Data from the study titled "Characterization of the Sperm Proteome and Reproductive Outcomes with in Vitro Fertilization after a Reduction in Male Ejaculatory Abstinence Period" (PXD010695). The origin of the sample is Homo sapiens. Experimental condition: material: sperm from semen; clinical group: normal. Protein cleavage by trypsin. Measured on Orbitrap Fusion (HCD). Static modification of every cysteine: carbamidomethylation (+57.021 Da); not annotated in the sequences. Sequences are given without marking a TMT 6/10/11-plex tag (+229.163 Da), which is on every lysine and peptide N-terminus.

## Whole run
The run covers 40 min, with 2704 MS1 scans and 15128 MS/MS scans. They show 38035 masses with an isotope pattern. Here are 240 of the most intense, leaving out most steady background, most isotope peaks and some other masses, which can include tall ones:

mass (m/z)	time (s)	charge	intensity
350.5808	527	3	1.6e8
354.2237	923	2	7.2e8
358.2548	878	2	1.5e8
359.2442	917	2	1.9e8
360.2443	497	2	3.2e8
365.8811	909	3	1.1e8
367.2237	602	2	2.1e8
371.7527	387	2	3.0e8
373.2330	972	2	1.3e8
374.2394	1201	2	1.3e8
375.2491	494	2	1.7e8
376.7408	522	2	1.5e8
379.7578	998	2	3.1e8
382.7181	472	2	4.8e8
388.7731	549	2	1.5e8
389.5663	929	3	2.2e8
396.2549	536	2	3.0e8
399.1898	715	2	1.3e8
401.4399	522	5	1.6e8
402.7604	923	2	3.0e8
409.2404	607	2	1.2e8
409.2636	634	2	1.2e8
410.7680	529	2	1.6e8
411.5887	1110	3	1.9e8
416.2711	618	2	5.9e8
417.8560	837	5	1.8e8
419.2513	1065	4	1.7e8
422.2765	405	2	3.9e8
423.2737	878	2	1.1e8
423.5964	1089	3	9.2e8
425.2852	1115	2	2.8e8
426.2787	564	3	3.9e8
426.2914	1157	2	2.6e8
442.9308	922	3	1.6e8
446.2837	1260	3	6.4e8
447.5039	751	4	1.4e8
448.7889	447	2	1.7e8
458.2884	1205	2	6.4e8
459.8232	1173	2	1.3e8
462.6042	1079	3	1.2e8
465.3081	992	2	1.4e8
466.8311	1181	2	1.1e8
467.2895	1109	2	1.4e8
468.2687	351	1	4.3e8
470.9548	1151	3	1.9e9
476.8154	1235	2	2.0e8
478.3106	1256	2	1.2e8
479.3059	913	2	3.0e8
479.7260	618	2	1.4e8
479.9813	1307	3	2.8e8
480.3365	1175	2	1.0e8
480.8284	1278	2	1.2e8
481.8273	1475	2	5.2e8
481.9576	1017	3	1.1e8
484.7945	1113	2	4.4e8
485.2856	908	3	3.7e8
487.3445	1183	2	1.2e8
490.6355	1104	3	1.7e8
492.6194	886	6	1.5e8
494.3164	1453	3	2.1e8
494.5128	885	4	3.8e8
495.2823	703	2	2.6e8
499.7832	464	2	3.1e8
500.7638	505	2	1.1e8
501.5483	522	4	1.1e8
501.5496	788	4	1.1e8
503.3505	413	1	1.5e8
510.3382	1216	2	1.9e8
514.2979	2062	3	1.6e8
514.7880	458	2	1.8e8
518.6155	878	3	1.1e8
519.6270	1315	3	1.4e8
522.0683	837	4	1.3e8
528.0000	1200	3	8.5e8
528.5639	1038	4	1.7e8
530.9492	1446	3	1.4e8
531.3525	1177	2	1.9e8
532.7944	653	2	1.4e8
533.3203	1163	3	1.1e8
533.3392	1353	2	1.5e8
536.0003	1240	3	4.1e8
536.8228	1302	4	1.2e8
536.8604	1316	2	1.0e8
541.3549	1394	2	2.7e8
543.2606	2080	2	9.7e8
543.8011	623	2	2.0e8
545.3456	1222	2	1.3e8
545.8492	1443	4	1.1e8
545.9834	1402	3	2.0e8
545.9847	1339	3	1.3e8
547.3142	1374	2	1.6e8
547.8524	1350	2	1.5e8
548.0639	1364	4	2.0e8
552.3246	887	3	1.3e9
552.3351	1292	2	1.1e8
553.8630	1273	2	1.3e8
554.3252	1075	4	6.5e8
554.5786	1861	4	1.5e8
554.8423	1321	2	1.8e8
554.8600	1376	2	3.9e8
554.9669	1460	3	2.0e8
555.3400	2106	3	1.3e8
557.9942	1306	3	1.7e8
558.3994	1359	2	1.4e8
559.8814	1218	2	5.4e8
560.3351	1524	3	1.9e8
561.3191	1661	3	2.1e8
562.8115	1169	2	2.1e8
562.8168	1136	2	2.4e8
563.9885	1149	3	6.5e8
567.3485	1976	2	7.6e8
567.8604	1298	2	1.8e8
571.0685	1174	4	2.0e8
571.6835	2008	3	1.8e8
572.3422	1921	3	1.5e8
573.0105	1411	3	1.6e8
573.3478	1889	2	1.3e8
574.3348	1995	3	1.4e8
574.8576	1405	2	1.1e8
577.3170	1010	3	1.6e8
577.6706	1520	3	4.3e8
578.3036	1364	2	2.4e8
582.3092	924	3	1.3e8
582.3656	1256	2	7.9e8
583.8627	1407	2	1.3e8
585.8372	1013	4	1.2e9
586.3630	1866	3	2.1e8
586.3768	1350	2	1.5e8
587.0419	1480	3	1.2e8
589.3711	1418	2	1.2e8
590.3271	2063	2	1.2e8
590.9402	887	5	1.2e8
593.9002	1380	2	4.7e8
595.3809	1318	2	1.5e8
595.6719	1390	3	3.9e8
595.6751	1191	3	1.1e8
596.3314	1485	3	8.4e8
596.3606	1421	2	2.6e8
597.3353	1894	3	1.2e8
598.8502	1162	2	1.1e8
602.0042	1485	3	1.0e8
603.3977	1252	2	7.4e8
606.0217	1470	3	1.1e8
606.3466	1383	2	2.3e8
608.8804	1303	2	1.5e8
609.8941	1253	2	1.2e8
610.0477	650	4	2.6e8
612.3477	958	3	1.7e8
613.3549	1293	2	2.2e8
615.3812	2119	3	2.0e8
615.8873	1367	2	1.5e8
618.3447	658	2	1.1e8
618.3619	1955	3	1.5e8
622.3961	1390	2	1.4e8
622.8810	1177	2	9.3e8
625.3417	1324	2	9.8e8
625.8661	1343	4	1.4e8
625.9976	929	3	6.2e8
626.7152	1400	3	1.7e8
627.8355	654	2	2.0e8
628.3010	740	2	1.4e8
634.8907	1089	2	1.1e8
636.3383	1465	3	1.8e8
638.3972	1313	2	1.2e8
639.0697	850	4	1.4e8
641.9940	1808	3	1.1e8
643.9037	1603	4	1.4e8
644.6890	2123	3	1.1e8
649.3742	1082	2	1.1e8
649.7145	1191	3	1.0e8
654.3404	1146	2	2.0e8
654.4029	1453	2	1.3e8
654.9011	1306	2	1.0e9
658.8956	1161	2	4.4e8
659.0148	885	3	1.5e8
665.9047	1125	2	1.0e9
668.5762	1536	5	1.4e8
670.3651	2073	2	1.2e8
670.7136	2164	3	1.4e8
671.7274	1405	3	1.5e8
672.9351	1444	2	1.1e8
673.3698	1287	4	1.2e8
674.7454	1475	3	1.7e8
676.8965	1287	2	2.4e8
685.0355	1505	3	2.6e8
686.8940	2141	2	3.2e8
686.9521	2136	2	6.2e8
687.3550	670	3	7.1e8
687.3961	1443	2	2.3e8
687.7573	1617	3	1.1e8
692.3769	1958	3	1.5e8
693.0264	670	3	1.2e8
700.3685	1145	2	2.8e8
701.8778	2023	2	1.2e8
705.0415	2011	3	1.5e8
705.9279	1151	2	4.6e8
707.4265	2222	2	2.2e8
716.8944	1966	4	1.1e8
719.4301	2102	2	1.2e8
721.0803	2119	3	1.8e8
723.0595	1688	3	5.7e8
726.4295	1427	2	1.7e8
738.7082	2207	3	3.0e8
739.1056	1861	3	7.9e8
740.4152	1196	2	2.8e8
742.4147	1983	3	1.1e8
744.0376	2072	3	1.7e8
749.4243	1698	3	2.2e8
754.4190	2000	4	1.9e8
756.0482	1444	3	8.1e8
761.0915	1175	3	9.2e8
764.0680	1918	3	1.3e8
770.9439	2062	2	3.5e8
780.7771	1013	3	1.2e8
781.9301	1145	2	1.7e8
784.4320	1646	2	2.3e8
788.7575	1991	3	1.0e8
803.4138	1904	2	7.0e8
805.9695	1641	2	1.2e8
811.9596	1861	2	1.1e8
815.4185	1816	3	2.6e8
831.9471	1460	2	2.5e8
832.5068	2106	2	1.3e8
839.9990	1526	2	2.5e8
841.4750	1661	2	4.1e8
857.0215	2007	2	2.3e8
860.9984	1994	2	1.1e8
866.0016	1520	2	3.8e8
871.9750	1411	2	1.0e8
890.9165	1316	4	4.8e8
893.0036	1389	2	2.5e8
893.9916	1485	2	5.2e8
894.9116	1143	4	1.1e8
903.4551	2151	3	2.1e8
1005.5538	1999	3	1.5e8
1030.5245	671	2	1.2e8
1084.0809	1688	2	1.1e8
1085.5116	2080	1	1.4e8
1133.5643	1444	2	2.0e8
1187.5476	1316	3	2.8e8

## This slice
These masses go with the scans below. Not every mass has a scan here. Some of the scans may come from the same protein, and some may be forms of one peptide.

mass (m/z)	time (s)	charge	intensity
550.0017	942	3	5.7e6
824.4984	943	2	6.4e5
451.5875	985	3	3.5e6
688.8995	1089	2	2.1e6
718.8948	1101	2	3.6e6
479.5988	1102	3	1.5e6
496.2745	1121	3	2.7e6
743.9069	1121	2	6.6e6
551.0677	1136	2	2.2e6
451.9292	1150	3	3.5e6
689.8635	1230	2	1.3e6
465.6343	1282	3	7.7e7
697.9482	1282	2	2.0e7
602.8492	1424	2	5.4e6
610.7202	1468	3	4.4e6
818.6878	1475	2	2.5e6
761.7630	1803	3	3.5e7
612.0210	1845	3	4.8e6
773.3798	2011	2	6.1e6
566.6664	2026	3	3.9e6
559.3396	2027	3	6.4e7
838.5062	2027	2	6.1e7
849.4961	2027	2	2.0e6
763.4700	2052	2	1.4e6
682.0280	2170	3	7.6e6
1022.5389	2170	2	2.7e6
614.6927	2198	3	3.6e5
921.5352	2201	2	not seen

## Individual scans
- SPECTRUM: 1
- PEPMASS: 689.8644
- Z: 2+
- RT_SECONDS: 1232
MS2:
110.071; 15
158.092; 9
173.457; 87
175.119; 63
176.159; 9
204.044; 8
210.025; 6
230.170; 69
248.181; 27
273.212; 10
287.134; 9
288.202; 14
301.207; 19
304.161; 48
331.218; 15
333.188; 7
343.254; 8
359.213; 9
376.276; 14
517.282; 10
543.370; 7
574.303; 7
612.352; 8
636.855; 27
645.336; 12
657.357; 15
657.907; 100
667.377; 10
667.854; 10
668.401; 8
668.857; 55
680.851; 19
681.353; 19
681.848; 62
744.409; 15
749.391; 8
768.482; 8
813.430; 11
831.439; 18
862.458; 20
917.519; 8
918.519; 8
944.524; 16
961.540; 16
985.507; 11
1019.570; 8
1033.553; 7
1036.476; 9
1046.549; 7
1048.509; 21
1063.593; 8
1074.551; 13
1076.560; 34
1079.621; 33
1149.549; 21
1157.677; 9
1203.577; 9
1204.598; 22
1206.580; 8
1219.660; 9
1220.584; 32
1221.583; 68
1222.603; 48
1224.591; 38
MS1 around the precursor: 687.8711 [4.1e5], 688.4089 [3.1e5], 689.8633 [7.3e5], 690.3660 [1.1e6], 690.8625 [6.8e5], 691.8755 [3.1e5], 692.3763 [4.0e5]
Assignments: y1 = 175.119, y2 = 304.161, y10 = 1048.509, b1 = 331.218, b3 = 517.282, b4 = 574.303, b5 = 645.336, b6 = 744.409, b7 = 831.439, b8 = 944.524, b10 = 1204.598, y1-NH3 = 158.092, y2-NH3 = 287.134, b7-H2O = 813.430, precursor-NH3 2+ = 681.353, whole tag = 230.170
Proposed sequence: TGEGAVSLMER (99%)

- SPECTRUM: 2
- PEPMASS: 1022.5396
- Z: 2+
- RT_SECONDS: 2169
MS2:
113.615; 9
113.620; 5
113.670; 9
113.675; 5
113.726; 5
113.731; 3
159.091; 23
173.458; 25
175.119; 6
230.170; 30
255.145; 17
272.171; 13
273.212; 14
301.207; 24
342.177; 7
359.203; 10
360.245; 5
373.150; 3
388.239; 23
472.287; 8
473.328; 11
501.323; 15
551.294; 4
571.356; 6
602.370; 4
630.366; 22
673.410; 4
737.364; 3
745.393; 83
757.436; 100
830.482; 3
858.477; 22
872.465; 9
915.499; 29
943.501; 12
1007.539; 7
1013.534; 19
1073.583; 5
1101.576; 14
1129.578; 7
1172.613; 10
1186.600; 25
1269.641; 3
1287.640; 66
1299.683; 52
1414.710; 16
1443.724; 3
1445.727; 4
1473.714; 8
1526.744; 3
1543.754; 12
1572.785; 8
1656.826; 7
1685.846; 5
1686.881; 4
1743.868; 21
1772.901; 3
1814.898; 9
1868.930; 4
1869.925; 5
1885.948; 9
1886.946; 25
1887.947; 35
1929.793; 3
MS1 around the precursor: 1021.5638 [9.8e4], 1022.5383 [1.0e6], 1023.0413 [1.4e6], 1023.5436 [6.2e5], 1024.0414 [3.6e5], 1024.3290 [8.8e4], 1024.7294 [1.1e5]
Assignments: y1 = 175.119, y2 = 272.171, y3 = 359.203, y4 = 472.287, y5 = 571.356, y6 = 757.436, y7 = 872.465, y8 = 943.501, y9 = 1129.578, y10 = 1186.600, y11 = 1299.683, y12 = 1414.710, y13 = 1543.754, y14 = 1656.826, y15 = 1743.868, b1 = 301.207, b2 = 388.239, b3 = 501.323, b4 = 630.366, b5 = 745.393, b6 = 858.477, b7 = 915.499, b8 = 1101.576, b9 = 1172.613, b10 = 1287.640, b11 = 1473.714, b12 = 1572.785, b14 = 1772.901, y2-NH3 = 255.145, y3-NH3 = 342.177, b10-H2O = 1269.641, a1 = 273.212, a2 = 360.245, a3 = 473.328, a4 = 602.370, a6 = 830.482, a8 = 1073.583, a11 = 1445.727, precursor-H2O 2+ = 1013.534, WAD internal = 373.150, imm W = 159.091, whole tag = 230.170
Proposed sequence: ASLEDLGWADWVLSPR (99%)

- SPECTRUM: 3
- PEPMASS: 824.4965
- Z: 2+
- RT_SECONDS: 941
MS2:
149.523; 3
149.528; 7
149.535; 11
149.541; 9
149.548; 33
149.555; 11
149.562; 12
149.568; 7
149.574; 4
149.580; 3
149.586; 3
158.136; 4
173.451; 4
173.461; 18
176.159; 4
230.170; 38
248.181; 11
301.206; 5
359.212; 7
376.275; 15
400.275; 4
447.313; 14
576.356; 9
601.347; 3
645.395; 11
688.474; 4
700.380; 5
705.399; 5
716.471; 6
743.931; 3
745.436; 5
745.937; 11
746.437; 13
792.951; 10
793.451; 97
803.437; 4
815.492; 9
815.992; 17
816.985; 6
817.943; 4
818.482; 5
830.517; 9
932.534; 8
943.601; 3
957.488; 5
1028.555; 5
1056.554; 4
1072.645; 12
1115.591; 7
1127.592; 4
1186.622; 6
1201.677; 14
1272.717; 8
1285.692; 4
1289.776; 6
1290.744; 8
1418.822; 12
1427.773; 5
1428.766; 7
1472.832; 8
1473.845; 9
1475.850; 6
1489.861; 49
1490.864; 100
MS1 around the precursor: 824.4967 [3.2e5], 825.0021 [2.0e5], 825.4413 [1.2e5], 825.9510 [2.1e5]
Assignments: y1 = 376.275, y2 = 447.313, y3 = 576.356, y4 = 705.399, y5 = 818.482, y6 = 932.534, y7 = 1289.776, y7 2+ = 645.395, b1 = 359.212, b2 = 716.471, b3 = 830.517, b4 = 943.601, b5 = 1072.645, b6 = 1201.677, b6 2+ = 601.347, b7 = 1272.717, a2 = 688.474, precursor-H2O 2+ = 815.492, precursor-NH3 2+ = 815.992, whole tag = 230.170
Proposed sequence: EKNLEEAK (99%)

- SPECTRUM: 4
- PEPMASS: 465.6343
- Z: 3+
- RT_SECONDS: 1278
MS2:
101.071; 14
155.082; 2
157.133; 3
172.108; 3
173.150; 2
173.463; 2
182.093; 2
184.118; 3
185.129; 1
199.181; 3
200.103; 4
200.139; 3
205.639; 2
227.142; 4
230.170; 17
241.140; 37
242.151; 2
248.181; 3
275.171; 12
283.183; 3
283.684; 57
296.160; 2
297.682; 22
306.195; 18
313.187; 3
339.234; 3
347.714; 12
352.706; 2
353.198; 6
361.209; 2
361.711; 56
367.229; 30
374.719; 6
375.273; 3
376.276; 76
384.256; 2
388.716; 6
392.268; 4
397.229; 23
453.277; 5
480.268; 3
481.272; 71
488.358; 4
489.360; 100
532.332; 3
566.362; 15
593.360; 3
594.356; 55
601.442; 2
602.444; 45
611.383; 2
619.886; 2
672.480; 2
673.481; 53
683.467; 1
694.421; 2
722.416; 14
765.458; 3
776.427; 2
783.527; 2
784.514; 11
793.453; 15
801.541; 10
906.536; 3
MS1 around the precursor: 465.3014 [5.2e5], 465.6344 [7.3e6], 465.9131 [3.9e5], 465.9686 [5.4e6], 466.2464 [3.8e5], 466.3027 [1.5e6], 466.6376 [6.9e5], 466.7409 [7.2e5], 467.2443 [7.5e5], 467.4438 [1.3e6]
Assignments: y1 = 376.276, y2 = 489.360, y3 = 602.444, y4 = 673.481, y5 = 801.541, b1 = 367.229, b1 2+ = 184.118, b2 = 481.272, b2 2+ = 241.140, b3 = 594.356, b3 2+ = 297.682, b4 = 722.416, b4 2+ = 361.711, b5 = 793.453, b5 2+ = 397.229, b6 = 906.536, y5-NH3 = 784.514, b4-H2O 2+ = 352.706, b4-NH3 2+ = 353.198, b5-NH3 = 776.427, b5-NH3 2+ = 388.716, a1 = 339.234, a2 = 453.277, a3 = 566.362, a4 = 694.421, a5 = 765.458, AL-CO internal = 157.133, QA-CO internal = 172.108, AL internal = 185.129, QA internal = 200.103, IQ internal = 242.151, IQA internal = 313.187, imm Q = 101.071, whole tag = 230.170
Proposed sequence: HNIQALLK (99%)

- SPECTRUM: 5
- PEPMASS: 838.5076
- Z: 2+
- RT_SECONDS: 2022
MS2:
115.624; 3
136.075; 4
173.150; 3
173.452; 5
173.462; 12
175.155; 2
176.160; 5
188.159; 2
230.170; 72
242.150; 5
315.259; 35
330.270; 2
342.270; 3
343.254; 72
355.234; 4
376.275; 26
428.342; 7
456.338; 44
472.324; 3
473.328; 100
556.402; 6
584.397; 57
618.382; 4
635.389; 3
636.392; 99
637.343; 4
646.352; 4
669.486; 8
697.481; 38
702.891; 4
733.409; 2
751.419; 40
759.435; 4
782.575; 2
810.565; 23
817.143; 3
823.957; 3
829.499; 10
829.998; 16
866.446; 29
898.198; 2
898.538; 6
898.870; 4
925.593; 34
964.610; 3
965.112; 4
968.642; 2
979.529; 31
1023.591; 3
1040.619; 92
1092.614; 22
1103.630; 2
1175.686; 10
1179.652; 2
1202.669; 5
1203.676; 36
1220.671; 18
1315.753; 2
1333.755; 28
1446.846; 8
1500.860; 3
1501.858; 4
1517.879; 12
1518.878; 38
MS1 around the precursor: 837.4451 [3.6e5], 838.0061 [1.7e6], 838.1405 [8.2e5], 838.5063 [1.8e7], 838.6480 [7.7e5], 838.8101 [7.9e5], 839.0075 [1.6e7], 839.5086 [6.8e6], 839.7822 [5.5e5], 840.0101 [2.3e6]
Assignments: y1 = 376.275, y2 = 473.328, y3 = 636.392, y4 = 751.419, y5 = 866.446, y6 = 979.529, y7 = 1092.614, y8 = 1220.671, y9 = 1333.755, b1 = 343.254, b2 = 456.338, b3 = 584.397, b4 = 697.481, b5 = 810.565, b6 = 925.593, b7 = 1040.619, b8 = 1203.676, y3-H2O = 618.382, y4-H2O = 733.409, y8-H2O = 1202.669, y9-H2O = 1315.753, b7-NH3 = 1023.591, a1 = 315.259, a2 = 428.342, a3 = 556.402, a4 = 669.486, a5 = 782.575, a8 = 1175.686, precursor-H2O 2+ = 829.499, precursor-NH3 2+ = 829.998, IQ internal = 242.150, IQL internal = 355.234, imm Y = 136.075, whole tag = 230.170
Proposed sequence: IIQLLDDYPK (99%)

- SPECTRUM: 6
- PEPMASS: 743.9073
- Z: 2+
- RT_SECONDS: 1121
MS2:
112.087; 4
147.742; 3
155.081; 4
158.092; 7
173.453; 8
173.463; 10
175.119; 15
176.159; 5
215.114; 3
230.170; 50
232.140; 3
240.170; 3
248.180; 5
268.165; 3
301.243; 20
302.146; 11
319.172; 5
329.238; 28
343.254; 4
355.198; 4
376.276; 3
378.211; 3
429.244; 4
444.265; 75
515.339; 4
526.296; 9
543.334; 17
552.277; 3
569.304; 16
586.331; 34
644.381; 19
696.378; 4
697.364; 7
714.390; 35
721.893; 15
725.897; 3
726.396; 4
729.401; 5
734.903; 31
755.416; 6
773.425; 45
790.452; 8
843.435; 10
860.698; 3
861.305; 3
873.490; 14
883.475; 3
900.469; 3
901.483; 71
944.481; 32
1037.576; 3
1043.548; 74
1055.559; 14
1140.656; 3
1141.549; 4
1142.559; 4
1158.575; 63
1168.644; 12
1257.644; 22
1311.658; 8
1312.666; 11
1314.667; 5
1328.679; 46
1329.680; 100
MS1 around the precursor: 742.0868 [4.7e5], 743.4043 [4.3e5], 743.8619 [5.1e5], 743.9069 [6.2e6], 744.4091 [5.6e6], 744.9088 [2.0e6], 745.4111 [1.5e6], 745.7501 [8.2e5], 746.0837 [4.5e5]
Assignments: y1 = 175.119, y2 = 232.140, y3 = 319.172, y6 = 586.331, y7 = 714.390, y8 = 843.435, y9 = 944.481, y10 = 1043.548, y11 = 1158.575, b1 = 329.238, b2 = 444.265, b3 = 543.334, b4 = 644.381, b5 = 773.425, b6 = 901.483, b8 = 1055.559, b9 = 1168.644, y1-NH3 = 158.092, y2-NH3 = 215.114, y3-NH3 = 302.146, y6-NH3 = 569.304, y7-H2O = 696.378, y7-NH3 = 697.364, y11-NH3 = 1141.549, b5-H2O = 755.416, b6-H2O = 883.475, a1 = 301.243, a3 = 515.339, a6 = 873.490, precursor-H2O 2+ = 734.903, PG internal = 155.081, PGL internal = 268.165, PGLS internal = 355.198, imm R-NH3 = 112.087, whole tag = 230.170, y11-NH3 M+1 = 1142.559
Proposed sequence: VDVTEQPGLSGR (99%)

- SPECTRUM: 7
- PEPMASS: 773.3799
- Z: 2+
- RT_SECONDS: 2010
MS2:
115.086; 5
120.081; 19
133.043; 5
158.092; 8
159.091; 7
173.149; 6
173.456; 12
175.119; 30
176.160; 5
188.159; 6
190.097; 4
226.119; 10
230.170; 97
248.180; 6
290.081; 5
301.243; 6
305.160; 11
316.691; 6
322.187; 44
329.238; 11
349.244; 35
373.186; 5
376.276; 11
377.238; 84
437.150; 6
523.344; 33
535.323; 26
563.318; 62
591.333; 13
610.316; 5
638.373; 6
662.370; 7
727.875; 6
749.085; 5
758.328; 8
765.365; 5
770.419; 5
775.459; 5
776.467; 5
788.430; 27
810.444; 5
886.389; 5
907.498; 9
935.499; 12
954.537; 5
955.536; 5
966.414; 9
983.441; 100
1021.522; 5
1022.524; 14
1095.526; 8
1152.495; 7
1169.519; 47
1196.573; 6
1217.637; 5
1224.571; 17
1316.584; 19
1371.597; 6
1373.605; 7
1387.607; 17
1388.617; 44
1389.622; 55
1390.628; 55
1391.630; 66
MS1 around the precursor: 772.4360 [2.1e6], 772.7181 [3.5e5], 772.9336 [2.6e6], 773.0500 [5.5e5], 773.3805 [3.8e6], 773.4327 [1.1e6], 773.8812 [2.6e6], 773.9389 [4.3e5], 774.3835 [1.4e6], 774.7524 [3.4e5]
Assignments: y1 = 175.119, y2 = 322.187, y5 = 758.328, y6 = 886.389, y7 = 983.441, y8 = 1169.519, b1 = 377.238, b2 = 563.318, b4 = 788.430, b5 = 935.499, b6 = 1095.526, b7 = 1224.571, y1-NH3 = 158.092, y2-NH3 = 305.160, y7-NH3 = 966.414, y8-NH3 = 1152.495, b4-H2O = 770.419, a1 = 349.244, a2 = 535.323, a5 = 907.498, a7 = 1196.573, PQ internal = 226.119, CE internal = 290.081, PQF internal = 373.186, FCE internal = 437.150, imm F = 120.081, imm C(cam) = 133.043, imm W = 159.091, whole tag = 230.170
Proposed sequence: FWPQFCEFR (99%)

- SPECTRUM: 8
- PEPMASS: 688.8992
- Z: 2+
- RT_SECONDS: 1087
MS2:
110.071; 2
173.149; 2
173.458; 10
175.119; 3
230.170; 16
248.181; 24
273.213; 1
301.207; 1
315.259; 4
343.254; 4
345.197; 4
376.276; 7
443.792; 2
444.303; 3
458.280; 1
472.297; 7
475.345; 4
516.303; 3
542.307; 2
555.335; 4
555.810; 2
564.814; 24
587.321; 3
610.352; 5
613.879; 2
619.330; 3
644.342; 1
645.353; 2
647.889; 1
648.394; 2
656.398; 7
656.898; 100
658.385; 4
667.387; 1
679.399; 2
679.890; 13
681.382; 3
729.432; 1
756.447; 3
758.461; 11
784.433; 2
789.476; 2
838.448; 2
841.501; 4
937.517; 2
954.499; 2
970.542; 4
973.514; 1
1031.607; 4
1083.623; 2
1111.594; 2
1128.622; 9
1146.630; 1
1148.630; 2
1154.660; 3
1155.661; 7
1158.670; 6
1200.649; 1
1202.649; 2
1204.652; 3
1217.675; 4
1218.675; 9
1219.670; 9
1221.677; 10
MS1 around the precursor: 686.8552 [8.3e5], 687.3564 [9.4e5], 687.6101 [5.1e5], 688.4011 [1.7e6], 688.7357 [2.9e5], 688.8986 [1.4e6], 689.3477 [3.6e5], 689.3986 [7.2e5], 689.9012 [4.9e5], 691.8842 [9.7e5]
Assignments: y1 = 376.276, y2 = 475.345, y5 = 758.461, b1 = 343.254, b2 = 472.297, b3 = 619.330, y6-CH4SO = 841.501, y7-CH4SO = 970.542, b3-CH4SO = 555.335, b6-CH4SO = 838.448, b7-CH4SO = 937.517, a1 = 315.259, a2 = 444.303, precursor-CH4SO 2+ = 656.898, precursor-H2O 2+ = 679.890, whole tag = 230.170
Proposed sequence: IEM(ox)PGEVK (90%)

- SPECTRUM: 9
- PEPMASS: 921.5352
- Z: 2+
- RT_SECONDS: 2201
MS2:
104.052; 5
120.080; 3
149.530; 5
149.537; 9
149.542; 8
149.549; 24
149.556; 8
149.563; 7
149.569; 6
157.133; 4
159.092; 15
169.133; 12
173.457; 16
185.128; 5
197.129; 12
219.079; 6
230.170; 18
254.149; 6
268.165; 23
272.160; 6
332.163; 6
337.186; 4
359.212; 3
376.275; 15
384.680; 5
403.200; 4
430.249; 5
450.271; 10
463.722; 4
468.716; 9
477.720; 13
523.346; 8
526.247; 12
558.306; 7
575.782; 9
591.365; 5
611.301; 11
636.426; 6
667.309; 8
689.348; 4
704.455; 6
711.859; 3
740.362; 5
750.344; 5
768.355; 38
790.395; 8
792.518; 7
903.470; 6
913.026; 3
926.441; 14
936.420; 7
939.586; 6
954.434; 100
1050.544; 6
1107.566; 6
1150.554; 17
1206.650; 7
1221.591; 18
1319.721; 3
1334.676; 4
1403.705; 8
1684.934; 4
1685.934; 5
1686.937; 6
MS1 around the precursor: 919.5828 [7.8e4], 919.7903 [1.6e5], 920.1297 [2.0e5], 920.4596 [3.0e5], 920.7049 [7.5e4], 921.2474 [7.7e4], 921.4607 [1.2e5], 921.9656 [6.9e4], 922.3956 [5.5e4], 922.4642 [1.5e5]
Assignments: y1 = 376.275, y2 = 523.346, y3 = 636.426, y5 = 792.518, y6 = 939.586, b1 = 359.212, b2 = 430.249, b3 = 558.306, b4 = 689.348, b5 = 790.395, b6 = 903.470, b7 = 1050.544, b8 = 1107.566, b10 = 1319.721, precursor-NH3 2+ = 913.026, imm M = 104.052, imm F = 120.080, whole tag = 230.170
Proposed sequence: EAQMTIFGVLFK (99%)

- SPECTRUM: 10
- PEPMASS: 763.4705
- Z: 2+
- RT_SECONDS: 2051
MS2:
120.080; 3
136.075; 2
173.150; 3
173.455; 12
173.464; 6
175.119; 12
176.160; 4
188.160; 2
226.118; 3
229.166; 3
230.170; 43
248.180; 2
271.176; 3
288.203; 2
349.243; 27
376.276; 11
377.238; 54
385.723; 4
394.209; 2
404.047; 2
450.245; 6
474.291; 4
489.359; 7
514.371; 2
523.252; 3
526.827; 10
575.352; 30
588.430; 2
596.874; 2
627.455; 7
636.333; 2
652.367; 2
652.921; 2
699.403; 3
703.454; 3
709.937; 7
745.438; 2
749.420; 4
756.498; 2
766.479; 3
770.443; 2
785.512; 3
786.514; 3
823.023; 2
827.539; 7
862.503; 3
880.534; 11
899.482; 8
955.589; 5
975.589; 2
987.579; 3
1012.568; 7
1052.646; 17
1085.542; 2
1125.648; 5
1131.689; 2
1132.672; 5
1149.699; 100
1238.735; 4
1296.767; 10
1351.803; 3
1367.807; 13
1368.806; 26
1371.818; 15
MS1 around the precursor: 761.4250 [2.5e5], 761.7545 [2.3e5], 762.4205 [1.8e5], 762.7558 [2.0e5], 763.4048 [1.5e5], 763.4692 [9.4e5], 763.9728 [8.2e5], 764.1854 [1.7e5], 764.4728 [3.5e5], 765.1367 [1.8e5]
Assignments: y1 = 175.119, y2 = 288.203, y4 = 514.371, y5 = 627.455, y6 = 756.498, y7 = 827.539, y8 = 955.589, y9 = 1052.646, y9 2+ = 526.827, y10 = 1149.699, y10 2+ = 575.352, b1 = 377.238, b2 = 474.291, b4 = 699.403, b5 = 770.443, b6 = 899.482, b7 = 1012.568, b8 = 1125.648, b9 = 1238.735, y2-NH3 = 271.176, y10-H2O = 1131.689, y10-NH3 = 1132.672, a1 = 349.243, PQ internal = 226.118, PPQA internal = 394.209, PPQAE internal = 523.252, PPQAEL internal = 636.333, PQAELL internal = 652.367, imm F = 120.080, whole tag = 230.170
Proposed sequence: FPPQAELLLLR (99%)

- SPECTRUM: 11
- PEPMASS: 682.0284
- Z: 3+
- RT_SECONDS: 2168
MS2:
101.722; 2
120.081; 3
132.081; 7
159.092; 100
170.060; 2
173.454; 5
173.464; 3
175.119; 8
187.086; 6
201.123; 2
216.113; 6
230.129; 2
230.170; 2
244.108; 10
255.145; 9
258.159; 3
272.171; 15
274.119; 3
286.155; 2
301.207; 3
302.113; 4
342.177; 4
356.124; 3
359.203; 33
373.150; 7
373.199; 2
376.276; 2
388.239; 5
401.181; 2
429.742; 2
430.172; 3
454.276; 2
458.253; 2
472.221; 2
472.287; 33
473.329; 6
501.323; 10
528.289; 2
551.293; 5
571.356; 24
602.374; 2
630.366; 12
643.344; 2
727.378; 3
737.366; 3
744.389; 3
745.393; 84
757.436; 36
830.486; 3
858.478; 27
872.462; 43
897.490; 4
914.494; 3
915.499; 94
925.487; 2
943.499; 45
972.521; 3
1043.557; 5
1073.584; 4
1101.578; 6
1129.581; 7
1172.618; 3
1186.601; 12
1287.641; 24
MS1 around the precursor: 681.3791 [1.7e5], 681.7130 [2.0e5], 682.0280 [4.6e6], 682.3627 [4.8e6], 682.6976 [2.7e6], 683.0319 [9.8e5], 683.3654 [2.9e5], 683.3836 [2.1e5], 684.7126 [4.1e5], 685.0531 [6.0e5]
The same neutral mass as scan 2, at another charge and at about the same time. The peaks in common include that scan's y3, y4, y5, y6, y7, y8, y9 and y10.
Assignments: y1 = 175.119, y2 = 272.171, y3 = 359.203, y4 = 472.287, y5 = 571.356, y6 = 757.436, y7 = 872.462, y8 = 943.499, y9 = 1129.581, y10 = 1186.601, b1 = 301.207, b2 = 388.239, b3 = 501.323, b4 = 630.366, b5 = 745.393, b6 = 858.478, b7 = 915.499, b8 = 1101.578, b9 = 1172.618, b10 = 1287.641, y2-NH3 = 255.145, y3-NH3 = 342.177, y4-H2O = 454.276, y8-H2O = 925.487, b5-H2O = 727.378, b7-H2O = 897.490, a3 = 473.329, a4 = 602.374, a6 = 830.486, a8 = 1073.584, SL internal = 201.123, GW-CO internal = 216.113, GW internal = 244.108, WV-CO internal = 258.159, DW-CO internal = 274.119, WV internal = 286.155, DW internal = 302.113, WAD internal = 373.150, DWV internal = 401.181, GWAD internal = 430.172, DLGW internal = 472.221, imm W = 159.092, whole tag = 230.170
Proposed sequence: ASLEDLGWADWVLSPR (99%)

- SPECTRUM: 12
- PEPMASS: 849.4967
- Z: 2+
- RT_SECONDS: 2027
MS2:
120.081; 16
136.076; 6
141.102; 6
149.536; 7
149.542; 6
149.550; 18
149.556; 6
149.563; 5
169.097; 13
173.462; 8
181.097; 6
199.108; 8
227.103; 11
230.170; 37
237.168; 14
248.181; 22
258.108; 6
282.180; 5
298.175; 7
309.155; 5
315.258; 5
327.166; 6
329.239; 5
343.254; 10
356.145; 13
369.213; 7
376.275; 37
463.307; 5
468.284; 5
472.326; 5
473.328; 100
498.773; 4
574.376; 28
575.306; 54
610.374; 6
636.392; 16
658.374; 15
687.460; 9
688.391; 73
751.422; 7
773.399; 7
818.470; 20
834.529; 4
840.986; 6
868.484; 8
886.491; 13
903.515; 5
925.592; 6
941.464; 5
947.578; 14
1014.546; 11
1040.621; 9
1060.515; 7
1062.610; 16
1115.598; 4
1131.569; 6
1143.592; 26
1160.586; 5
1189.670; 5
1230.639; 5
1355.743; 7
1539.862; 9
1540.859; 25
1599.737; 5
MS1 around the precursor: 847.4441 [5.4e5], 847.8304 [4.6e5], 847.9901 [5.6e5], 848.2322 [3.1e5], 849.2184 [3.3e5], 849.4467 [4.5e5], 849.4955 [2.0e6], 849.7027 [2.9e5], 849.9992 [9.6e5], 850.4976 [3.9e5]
Compared with scan 5, the neutral mass is about 21.98 Da heavier. The peaks in common include that scan's b1, y1, y2, y3 and y4. Shifted by that mass: that scan's b6 to 947.578, b7 to 1062.610, y9 to 1355.743.
Assignments: y1 = 376.275, y2 = 473.328, y3 = 636.392, y4 = 751.422, y9 = 1355.743, b1 = 343.254, b6 = 947.578, b7 = 1062.610, a1 = 315.258, precursor-NH3 2+ = 840.986, imm Y = 136.076, whole tag = 230.170
Proposed sequence: IIQLLDDYPK and a sodium ion in place of a proton (+21.982 Da), position not fixed by the fragments (90%)

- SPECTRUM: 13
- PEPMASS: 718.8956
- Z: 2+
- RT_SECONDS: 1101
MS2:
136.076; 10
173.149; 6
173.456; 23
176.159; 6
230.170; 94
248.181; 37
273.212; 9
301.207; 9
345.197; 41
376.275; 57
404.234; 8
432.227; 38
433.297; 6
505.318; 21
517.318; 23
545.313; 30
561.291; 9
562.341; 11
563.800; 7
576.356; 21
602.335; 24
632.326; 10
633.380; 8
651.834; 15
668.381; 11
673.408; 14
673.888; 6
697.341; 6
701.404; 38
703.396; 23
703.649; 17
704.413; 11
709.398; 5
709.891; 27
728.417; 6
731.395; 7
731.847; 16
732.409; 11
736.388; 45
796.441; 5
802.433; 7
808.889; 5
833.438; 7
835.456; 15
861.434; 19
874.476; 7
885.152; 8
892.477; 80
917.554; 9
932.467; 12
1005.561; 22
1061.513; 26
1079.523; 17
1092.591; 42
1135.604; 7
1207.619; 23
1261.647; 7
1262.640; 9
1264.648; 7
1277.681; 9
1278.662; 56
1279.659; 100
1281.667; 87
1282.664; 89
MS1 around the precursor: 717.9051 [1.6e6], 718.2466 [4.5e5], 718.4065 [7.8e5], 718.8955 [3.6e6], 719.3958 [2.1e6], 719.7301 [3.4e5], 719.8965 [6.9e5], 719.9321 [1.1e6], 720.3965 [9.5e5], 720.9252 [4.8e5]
Assignments: y1 = 376.275, y2 = 505.318, y3 = 576.356, y4 = 736.388, y5 = 835.456, y6 = 892.477, y7 = 1005.561, y8 = 1092.591, b1 = 345.197, b2 = 432.227, b3 = 545.313, b4 = 602.335, b5 = 701.404, b6 = 861.434, b7 = 932.467, b8 = 1061.513, a2 = 404.234, a3 = 517.318, a5 = 673.408, a6 = 833.438, precursor-H2O 2+ = 709.891, whole tag = 230.170
Proposed sequence: DSIGVCAEK (99%)

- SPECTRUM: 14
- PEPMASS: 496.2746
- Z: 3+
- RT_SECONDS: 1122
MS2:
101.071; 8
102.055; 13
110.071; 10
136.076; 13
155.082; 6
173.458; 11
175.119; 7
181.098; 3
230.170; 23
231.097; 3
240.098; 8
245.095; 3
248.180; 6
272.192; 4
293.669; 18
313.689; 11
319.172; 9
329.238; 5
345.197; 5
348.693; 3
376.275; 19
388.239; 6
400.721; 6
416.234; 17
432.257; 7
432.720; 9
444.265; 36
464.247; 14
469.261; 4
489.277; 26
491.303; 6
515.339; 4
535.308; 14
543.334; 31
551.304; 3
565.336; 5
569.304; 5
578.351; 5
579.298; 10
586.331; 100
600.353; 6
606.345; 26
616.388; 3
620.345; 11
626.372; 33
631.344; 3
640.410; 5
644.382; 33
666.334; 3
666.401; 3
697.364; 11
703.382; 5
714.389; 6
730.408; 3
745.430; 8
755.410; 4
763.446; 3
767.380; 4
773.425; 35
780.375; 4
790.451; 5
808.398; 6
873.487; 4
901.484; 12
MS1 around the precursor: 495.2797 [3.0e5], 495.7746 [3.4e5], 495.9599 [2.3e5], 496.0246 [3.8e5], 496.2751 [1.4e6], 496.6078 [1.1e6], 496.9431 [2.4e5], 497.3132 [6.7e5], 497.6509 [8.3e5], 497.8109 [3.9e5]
Same neutral mass as scan 6, at another charge and at about the same time. Recurring here: scan 6's b3, b4, b5, b6, y1, y3, y6 and y7.
Assignments: y1 = 175.119, y3 = 319.172, y4 = 432.257, y5 = 489.277, y6 = 586.331, y6 2+ = 293.669, y7 = 714.389, b1 = 329.238, b2 = 444.265, b3 = 543.334, b4 = 644.382, b5 = 773.425, b6 = 901.484, y6-NH3 = 569.304, y7-NH3 = 697.364, y7-H2O 2+ = 348.693, b4-H2O = 626.372, b5-H2O = 755.410, a3 = 515.339, a4 = 616.388, a5 = 745.430, a6 = 873.487, PG internal = 155.082, TE internal = 231.097, imm Q = 101.071, imm E = 102.055, whole tag = 230.170
Proposed sequence: VDVTEQPGLSGR (99%)

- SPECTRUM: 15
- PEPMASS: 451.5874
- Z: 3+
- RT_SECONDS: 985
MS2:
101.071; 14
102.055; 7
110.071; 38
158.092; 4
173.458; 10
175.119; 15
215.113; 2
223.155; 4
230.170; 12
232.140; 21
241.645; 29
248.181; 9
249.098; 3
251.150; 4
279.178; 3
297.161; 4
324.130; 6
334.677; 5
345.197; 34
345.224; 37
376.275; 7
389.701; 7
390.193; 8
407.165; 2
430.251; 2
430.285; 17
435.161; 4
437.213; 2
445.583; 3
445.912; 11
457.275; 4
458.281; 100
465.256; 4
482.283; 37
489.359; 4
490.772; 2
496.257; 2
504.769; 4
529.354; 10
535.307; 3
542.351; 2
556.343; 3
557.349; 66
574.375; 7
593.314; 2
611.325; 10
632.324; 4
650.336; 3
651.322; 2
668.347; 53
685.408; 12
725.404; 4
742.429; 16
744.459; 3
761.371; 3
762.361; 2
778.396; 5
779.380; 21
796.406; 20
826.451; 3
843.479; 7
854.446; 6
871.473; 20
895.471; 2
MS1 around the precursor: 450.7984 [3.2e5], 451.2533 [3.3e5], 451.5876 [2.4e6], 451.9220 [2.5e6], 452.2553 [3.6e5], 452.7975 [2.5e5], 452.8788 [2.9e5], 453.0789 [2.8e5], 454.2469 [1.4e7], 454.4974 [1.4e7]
Assignments: y1 = 175.119, y2 = 232.140, y3 = 345.224, y4 = 482.283, y4 2+ = 241.645, y5 = 611.325, y6 = 668.347, y6 2+ = 334.677, y7 = 796.406, y8 = 895.471, b1 = 345.197, b2 = 458.281, b3 = 557.349, b4 = 685.408, b5 = 742.429, b6 = 871.473, b7 2+ = 504.769, y1-NH3 = 158.092, y2-NH3 = 215.113, y4-NH3 = 465.256, y5-H2O = 593.314, y5-H2O 2+ = 297.161, y6-H2O = 650.336, y6-NH3 = 651.322, y7-H2O = 778.396, y7-NH3 = 779.380, y7-H2O 2+ = 389.701, y7-NH3 2+ = 390.193, b5-NH3 = 725.404, b6-NH3 = 854.446, b7-NH3 2+ = 496.257, a2 = 430.285, a3 = 529.354, a6 = 843.479, precursor-H2O 3+ = 445.583, precursor-NH3 3+ = 445.912, HL-CO internal = 223.155, HL internal = 251.150, GEH internal = 324.130, GEHL internal = 437.213, imm Q = 101.071, imm E = 102.055, imm H = 110.071, whole tag = 230.170
Proposed sequence: DLVQGEHLGR (99%)

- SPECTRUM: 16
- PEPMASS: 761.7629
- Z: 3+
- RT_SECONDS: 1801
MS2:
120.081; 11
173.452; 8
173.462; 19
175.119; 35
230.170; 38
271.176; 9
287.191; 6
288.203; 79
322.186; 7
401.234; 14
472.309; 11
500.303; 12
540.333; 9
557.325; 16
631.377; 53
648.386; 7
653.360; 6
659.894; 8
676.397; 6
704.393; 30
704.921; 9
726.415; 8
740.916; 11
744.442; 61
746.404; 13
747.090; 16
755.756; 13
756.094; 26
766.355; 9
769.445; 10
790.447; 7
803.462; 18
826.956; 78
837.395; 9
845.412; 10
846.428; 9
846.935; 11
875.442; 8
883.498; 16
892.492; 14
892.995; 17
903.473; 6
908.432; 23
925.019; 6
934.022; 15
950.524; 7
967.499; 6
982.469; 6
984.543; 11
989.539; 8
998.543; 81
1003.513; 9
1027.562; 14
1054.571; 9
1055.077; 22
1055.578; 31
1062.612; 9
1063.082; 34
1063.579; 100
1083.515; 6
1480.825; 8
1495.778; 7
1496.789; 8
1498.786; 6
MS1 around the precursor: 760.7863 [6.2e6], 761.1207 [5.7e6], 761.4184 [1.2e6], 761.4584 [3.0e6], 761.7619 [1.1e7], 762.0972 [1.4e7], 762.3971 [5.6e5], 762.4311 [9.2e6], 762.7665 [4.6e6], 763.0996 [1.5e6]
Assignments: y1 = 175.119, y2 = 288.203, y5 = 631.377, y6 = 746.404, y7 = 875.442, y10 = 1480.825, y10 2+ = 740.916, y11 2+ = 790.447, y13 2+ = 892.492, b1 = 287.191, b2 = 401.234, b3 = 500.303, b4 = 557.325, b5 = 704.393, b6 = 803.462, b7 = 950.524, b9 2+ = 704.921, b10 2+ = 769.445, b11 2+ = 826.956, b12 2+ = 883.498, b13 2+ = 934.022, b14 2+ = 998.543, b15 2+ = 1055.077, y2-NH3 = 271.176, b13-H2O 2+ = 925.019, b14-H2O 2+ = 989.539, a3 = 472.309, a5 = 676.397, precursor-H2O 3+ = 755.756, precursor-NH3 3+ = 756.094, imm F = 120.081, whole tag = 230.170, y13 2+ M+1 = 892.995, b15 2+ M+1 = 1055.578
Proposed sequence: GNVGFVFTKEDLTEIR (99%)

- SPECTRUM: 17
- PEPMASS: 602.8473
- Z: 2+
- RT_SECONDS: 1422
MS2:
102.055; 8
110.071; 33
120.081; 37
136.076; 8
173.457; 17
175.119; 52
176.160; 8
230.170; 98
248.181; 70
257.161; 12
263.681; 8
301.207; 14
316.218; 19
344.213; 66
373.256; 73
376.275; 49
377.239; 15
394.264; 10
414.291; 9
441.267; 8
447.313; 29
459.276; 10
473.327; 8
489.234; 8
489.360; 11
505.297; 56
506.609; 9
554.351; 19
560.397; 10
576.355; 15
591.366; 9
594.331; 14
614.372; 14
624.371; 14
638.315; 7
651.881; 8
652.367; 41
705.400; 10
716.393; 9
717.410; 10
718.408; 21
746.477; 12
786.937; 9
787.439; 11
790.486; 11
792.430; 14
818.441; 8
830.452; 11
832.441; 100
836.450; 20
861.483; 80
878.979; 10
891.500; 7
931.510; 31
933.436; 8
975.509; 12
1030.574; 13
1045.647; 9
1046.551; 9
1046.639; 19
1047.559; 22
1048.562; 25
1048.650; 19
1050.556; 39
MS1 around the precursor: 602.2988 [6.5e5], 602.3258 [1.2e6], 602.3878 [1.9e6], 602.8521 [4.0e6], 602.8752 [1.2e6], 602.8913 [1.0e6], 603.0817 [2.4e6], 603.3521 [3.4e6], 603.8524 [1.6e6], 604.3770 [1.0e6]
Assignments: y1 = 175.119, y3 = 373.256, y7 = 861.483, b1 = 344.213, b2 = 441.267, b3 = 554.351, b4 = 717.410, b5 = 832.441, b6 = 931.510, b7 = 1030.574, y2-NH3 = 257.161, a1 = 316.218, precursor-NH3 2+ = 594.331, PIYD internal = 489.234, imm Y = 136.076, whole tag = 230.170
Proposed sequence: NPIYDVVR (99%)

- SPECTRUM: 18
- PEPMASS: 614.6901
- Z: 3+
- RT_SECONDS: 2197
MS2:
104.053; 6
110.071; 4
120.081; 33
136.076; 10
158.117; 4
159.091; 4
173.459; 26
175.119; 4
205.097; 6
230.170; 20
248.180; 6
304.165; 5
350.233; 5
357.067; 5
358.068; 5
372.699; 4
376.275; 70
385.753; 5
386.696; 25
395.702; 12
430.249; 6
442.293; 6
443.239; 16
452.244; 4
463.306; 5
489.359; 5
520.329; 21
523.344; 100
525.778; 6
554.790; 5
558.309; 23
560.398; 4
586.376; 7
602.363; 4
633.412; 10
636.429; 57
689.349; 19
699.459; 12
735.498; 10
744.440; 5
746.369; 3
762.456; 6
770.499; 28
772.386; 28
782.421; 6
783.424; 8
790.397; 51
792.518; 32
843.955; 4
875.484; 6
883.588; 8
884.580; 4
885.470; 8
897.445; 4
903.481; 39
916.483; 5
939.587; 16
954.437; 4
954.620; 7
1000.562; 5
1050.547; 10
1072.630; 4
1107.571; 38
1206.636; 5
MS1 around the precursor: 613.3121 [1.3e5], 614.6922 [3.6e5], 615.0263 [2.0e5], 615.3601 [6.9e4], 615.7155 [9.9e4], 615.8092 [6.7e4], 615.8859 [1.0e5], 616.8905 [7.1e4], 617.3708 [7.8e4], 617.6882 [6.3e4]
The same neutral mass as scan 9, at another charge and at about the same time. The peaks in common include scan 9's b6, b7, b8, y1, y2, y3, y5 and y6.
Assignments: y1 = 376.275, y2 = 523.344, y3 = 636.429, y4 = 735.498, y5 = 792.518, y6 = 939.587, b2 = 430.249, b3 = 558.309, b4 = 689.349, b5 = 790.397, b6 = 903.481, b7 = 1050.547, b8 = 1107.571, b9 = 1206.636, b5-H2O = 772.386, b6-H2O = 885.470, a6 = 875.484, FG internal = 205.097, FGV internal = 304.165, imm M = 104.053, imm F = 120.081, whole tag = 230.170
Proposed sequence: EAQMTIFGVLFK (99%)

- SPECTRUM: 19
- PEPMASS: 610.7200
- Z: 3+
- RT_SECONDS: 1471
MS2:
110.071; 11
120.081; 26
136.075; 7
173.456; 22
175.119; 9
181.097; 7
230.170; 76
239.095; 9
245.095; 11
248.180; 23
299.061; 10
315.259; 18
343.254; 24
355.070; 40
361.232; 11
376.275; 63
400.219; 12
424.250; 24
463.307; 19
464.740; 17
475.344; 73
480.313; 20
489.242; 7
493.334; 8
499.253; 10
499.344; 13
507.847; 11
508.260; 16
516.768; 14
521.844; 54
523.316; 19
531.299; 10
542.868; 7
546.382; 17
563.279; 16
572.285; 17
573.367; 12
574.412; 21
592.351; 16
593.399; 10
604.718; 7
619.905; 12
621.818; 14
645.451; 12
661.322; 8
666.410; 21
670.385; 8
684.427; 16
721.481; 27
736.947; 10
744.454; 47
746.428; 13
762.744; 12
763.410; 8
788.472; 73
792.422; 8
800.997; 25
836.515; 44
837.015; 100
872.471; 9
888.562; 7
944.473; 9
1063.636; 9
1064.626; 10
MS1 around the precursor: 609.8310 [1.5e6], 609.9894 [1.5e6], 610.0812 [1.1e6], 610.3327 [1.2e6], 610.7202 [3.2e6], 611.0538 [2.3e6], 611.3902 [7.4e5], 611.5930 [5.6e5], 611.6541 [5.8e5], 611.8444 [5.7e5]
Assignments: y1 = 376.275, y2 = 463.307, y3 = 592.351, y5 = 788.472, y6 2+ = 573.367, y7 2+ = 666.410, y9 2+ = 744.454, b1 = 343.254, b3 = 499.344, b5 2+ = 521.844, b7 2+ = 619.905, b8 2+ = 684.427, a1 = 315.259, precursor-H2O 3+ = 604.718, whole tag = 230.170
Proposed sequence: IGVWKPVESK (99%)

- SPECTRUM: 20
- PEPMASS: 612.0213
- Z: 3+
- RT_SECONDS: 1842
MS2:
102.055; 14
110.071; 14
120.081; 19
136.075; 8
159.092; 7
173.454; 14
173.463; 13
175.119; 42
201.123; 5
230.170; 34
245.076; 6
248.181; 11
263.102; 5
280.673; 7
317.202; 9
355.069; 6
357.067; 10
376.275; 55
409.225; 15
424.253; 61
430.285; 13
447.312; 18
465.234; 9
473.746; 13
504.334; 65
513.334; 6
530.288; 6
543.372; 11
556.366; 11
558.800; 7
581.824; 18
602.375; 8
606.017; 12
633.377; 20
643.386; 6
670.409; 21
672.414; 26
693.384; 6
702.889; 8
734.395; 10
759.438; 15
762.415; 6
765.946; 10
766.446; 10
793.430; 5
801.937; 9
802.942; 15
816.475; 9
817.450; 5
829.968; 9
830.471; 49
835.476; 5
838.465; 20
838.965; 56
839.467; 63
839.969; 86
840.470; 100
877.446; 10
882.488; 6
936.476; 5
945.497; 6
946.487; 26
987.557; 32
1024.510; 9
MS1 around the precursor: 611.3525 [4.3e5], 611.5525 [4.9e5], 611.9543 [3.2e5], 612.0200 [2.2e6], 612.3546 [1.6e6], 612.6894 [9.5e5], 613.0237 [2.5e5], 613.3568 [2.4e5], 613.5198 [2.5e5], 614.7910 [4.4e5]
Assignments: y1 = 175.119, y4 2+ = 424.253, y7 2+ = 581.824, y9 2+ = 702.889, b1 = 317.202, b2 = 430.285, b3 = 543.372, b4 = 672.414, b5 = 759.438, b7 = 987.557, b9 2+ = 765.946, b10 2+ = 830.471, y5-NH3 = 945.497, precursor-H2O 3+ = 606.017, imm E = 102.055, imm W = 159.092, whole tag = 230.170, b9 2+ M+1 = 766.446
Proposed sequence: SILESLDKWER (99%)

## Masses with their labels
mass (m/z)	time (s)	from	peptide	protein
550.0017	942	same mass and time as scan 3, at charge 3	EKNLEEAK	NARS1
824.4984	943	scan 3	EKNLEEAK	NARS1
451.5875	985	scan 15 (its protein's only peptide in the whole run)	DLVQGEHLGR	JAK1 (rests on one peptide)
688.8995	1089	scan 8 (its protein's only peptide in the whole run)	IEM(ox)PGEVK	ALDH1A2 (rests on one peptide)
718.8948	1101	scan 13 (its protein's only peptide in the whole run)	DSIGVCAEK	CRLF3 (rests on one peptide)
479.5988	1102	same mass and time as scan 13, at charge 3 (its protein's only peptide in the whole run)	DSIGVCAEK	CRLF3 (rests on one peptide)
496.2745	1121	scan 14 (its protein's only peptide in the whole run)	VDVTEQPGLSGR	TMX1 (rests on one peptide)
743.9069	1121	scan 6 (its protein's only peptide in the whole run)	VDVTEQPGLSGR	TMX1 (rests on one peptide)
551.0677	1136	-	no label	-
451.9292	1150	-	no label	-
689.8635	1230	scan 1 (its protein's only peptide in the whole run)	TGEGAVSLMER	ANAPC5 (rests on one peptide)
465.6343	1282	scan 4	HNIQALLK	PRKAR1A
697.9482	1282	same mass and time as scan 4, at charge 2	HNIQALLK	PRKAR1A
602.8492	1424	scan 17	NPIYDVVR	RGS22
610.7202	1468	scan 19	IGVWKPVESK	RGS22
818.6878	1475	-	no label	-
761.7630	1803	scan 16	GNVGFVFTKEDLTEIR	RPLP0 (or a close relative)
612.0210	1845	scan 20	SILESLDKWER	PRKAR1A
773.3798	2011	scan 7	FWPQFCEFR	RGS22
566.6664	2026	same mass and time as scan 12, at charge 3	IIQLLDDYPK, carrying a sodium ion in place of a proton (+21.982 Da) at an undetermined site	RPLP0 (or a close relative)
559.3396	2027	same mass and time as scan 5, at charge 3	IIQLLDDYPK	RPLP0 (or a close relative)
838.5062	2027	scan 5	IIQLLDDYPK	RPLP0 (or a close relative)
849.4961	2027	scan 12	IIQLLDDYPK with a sodium ion in place of a proton (+21.982 Da); the site is not settled	RPLP0 (or a close relative)
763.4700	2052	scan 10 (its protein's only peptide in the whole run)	FPPQAELLLLR	TMEM102 (rests on one peptide)
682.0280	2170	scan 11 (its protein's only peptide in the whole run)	ASLEDLGWADWVLSPR	GDF15 (rests on one peptide)
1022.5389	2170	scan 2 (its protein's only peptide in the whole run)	ASLEDLGWADWVLSPR	GDF15 (rests on one peptide)
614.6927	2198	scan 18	EAQMTIFGVLFK	RGS22
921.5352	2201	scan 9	EAQMTIFGVLFK	RGS22

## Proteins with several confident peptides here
- Scans 4 and 20: 2 peptides of cAMP-dependent protein kinase type I-alpha regulatory subunit (PRKAR1A, P10644). These scans cover residues 25-32 and 254-264 of its 381 residues.
- Scans 5, 12 and 16: 2 peptides of Large ribosomal subunit protein uL10 (RPLP0, P05388). These scans cover residues 17-26 and 84-99 of its 317 residues. Each could also come from a close relative.
- Scans 7, 9, 17, 18 and 19: 4 peptides of Regulator of G-protein signaling 22 (RGS22, Q8NE09). These scans cover residues 79-86, 1002-1011 and 1118-1138 of its 1264 residues.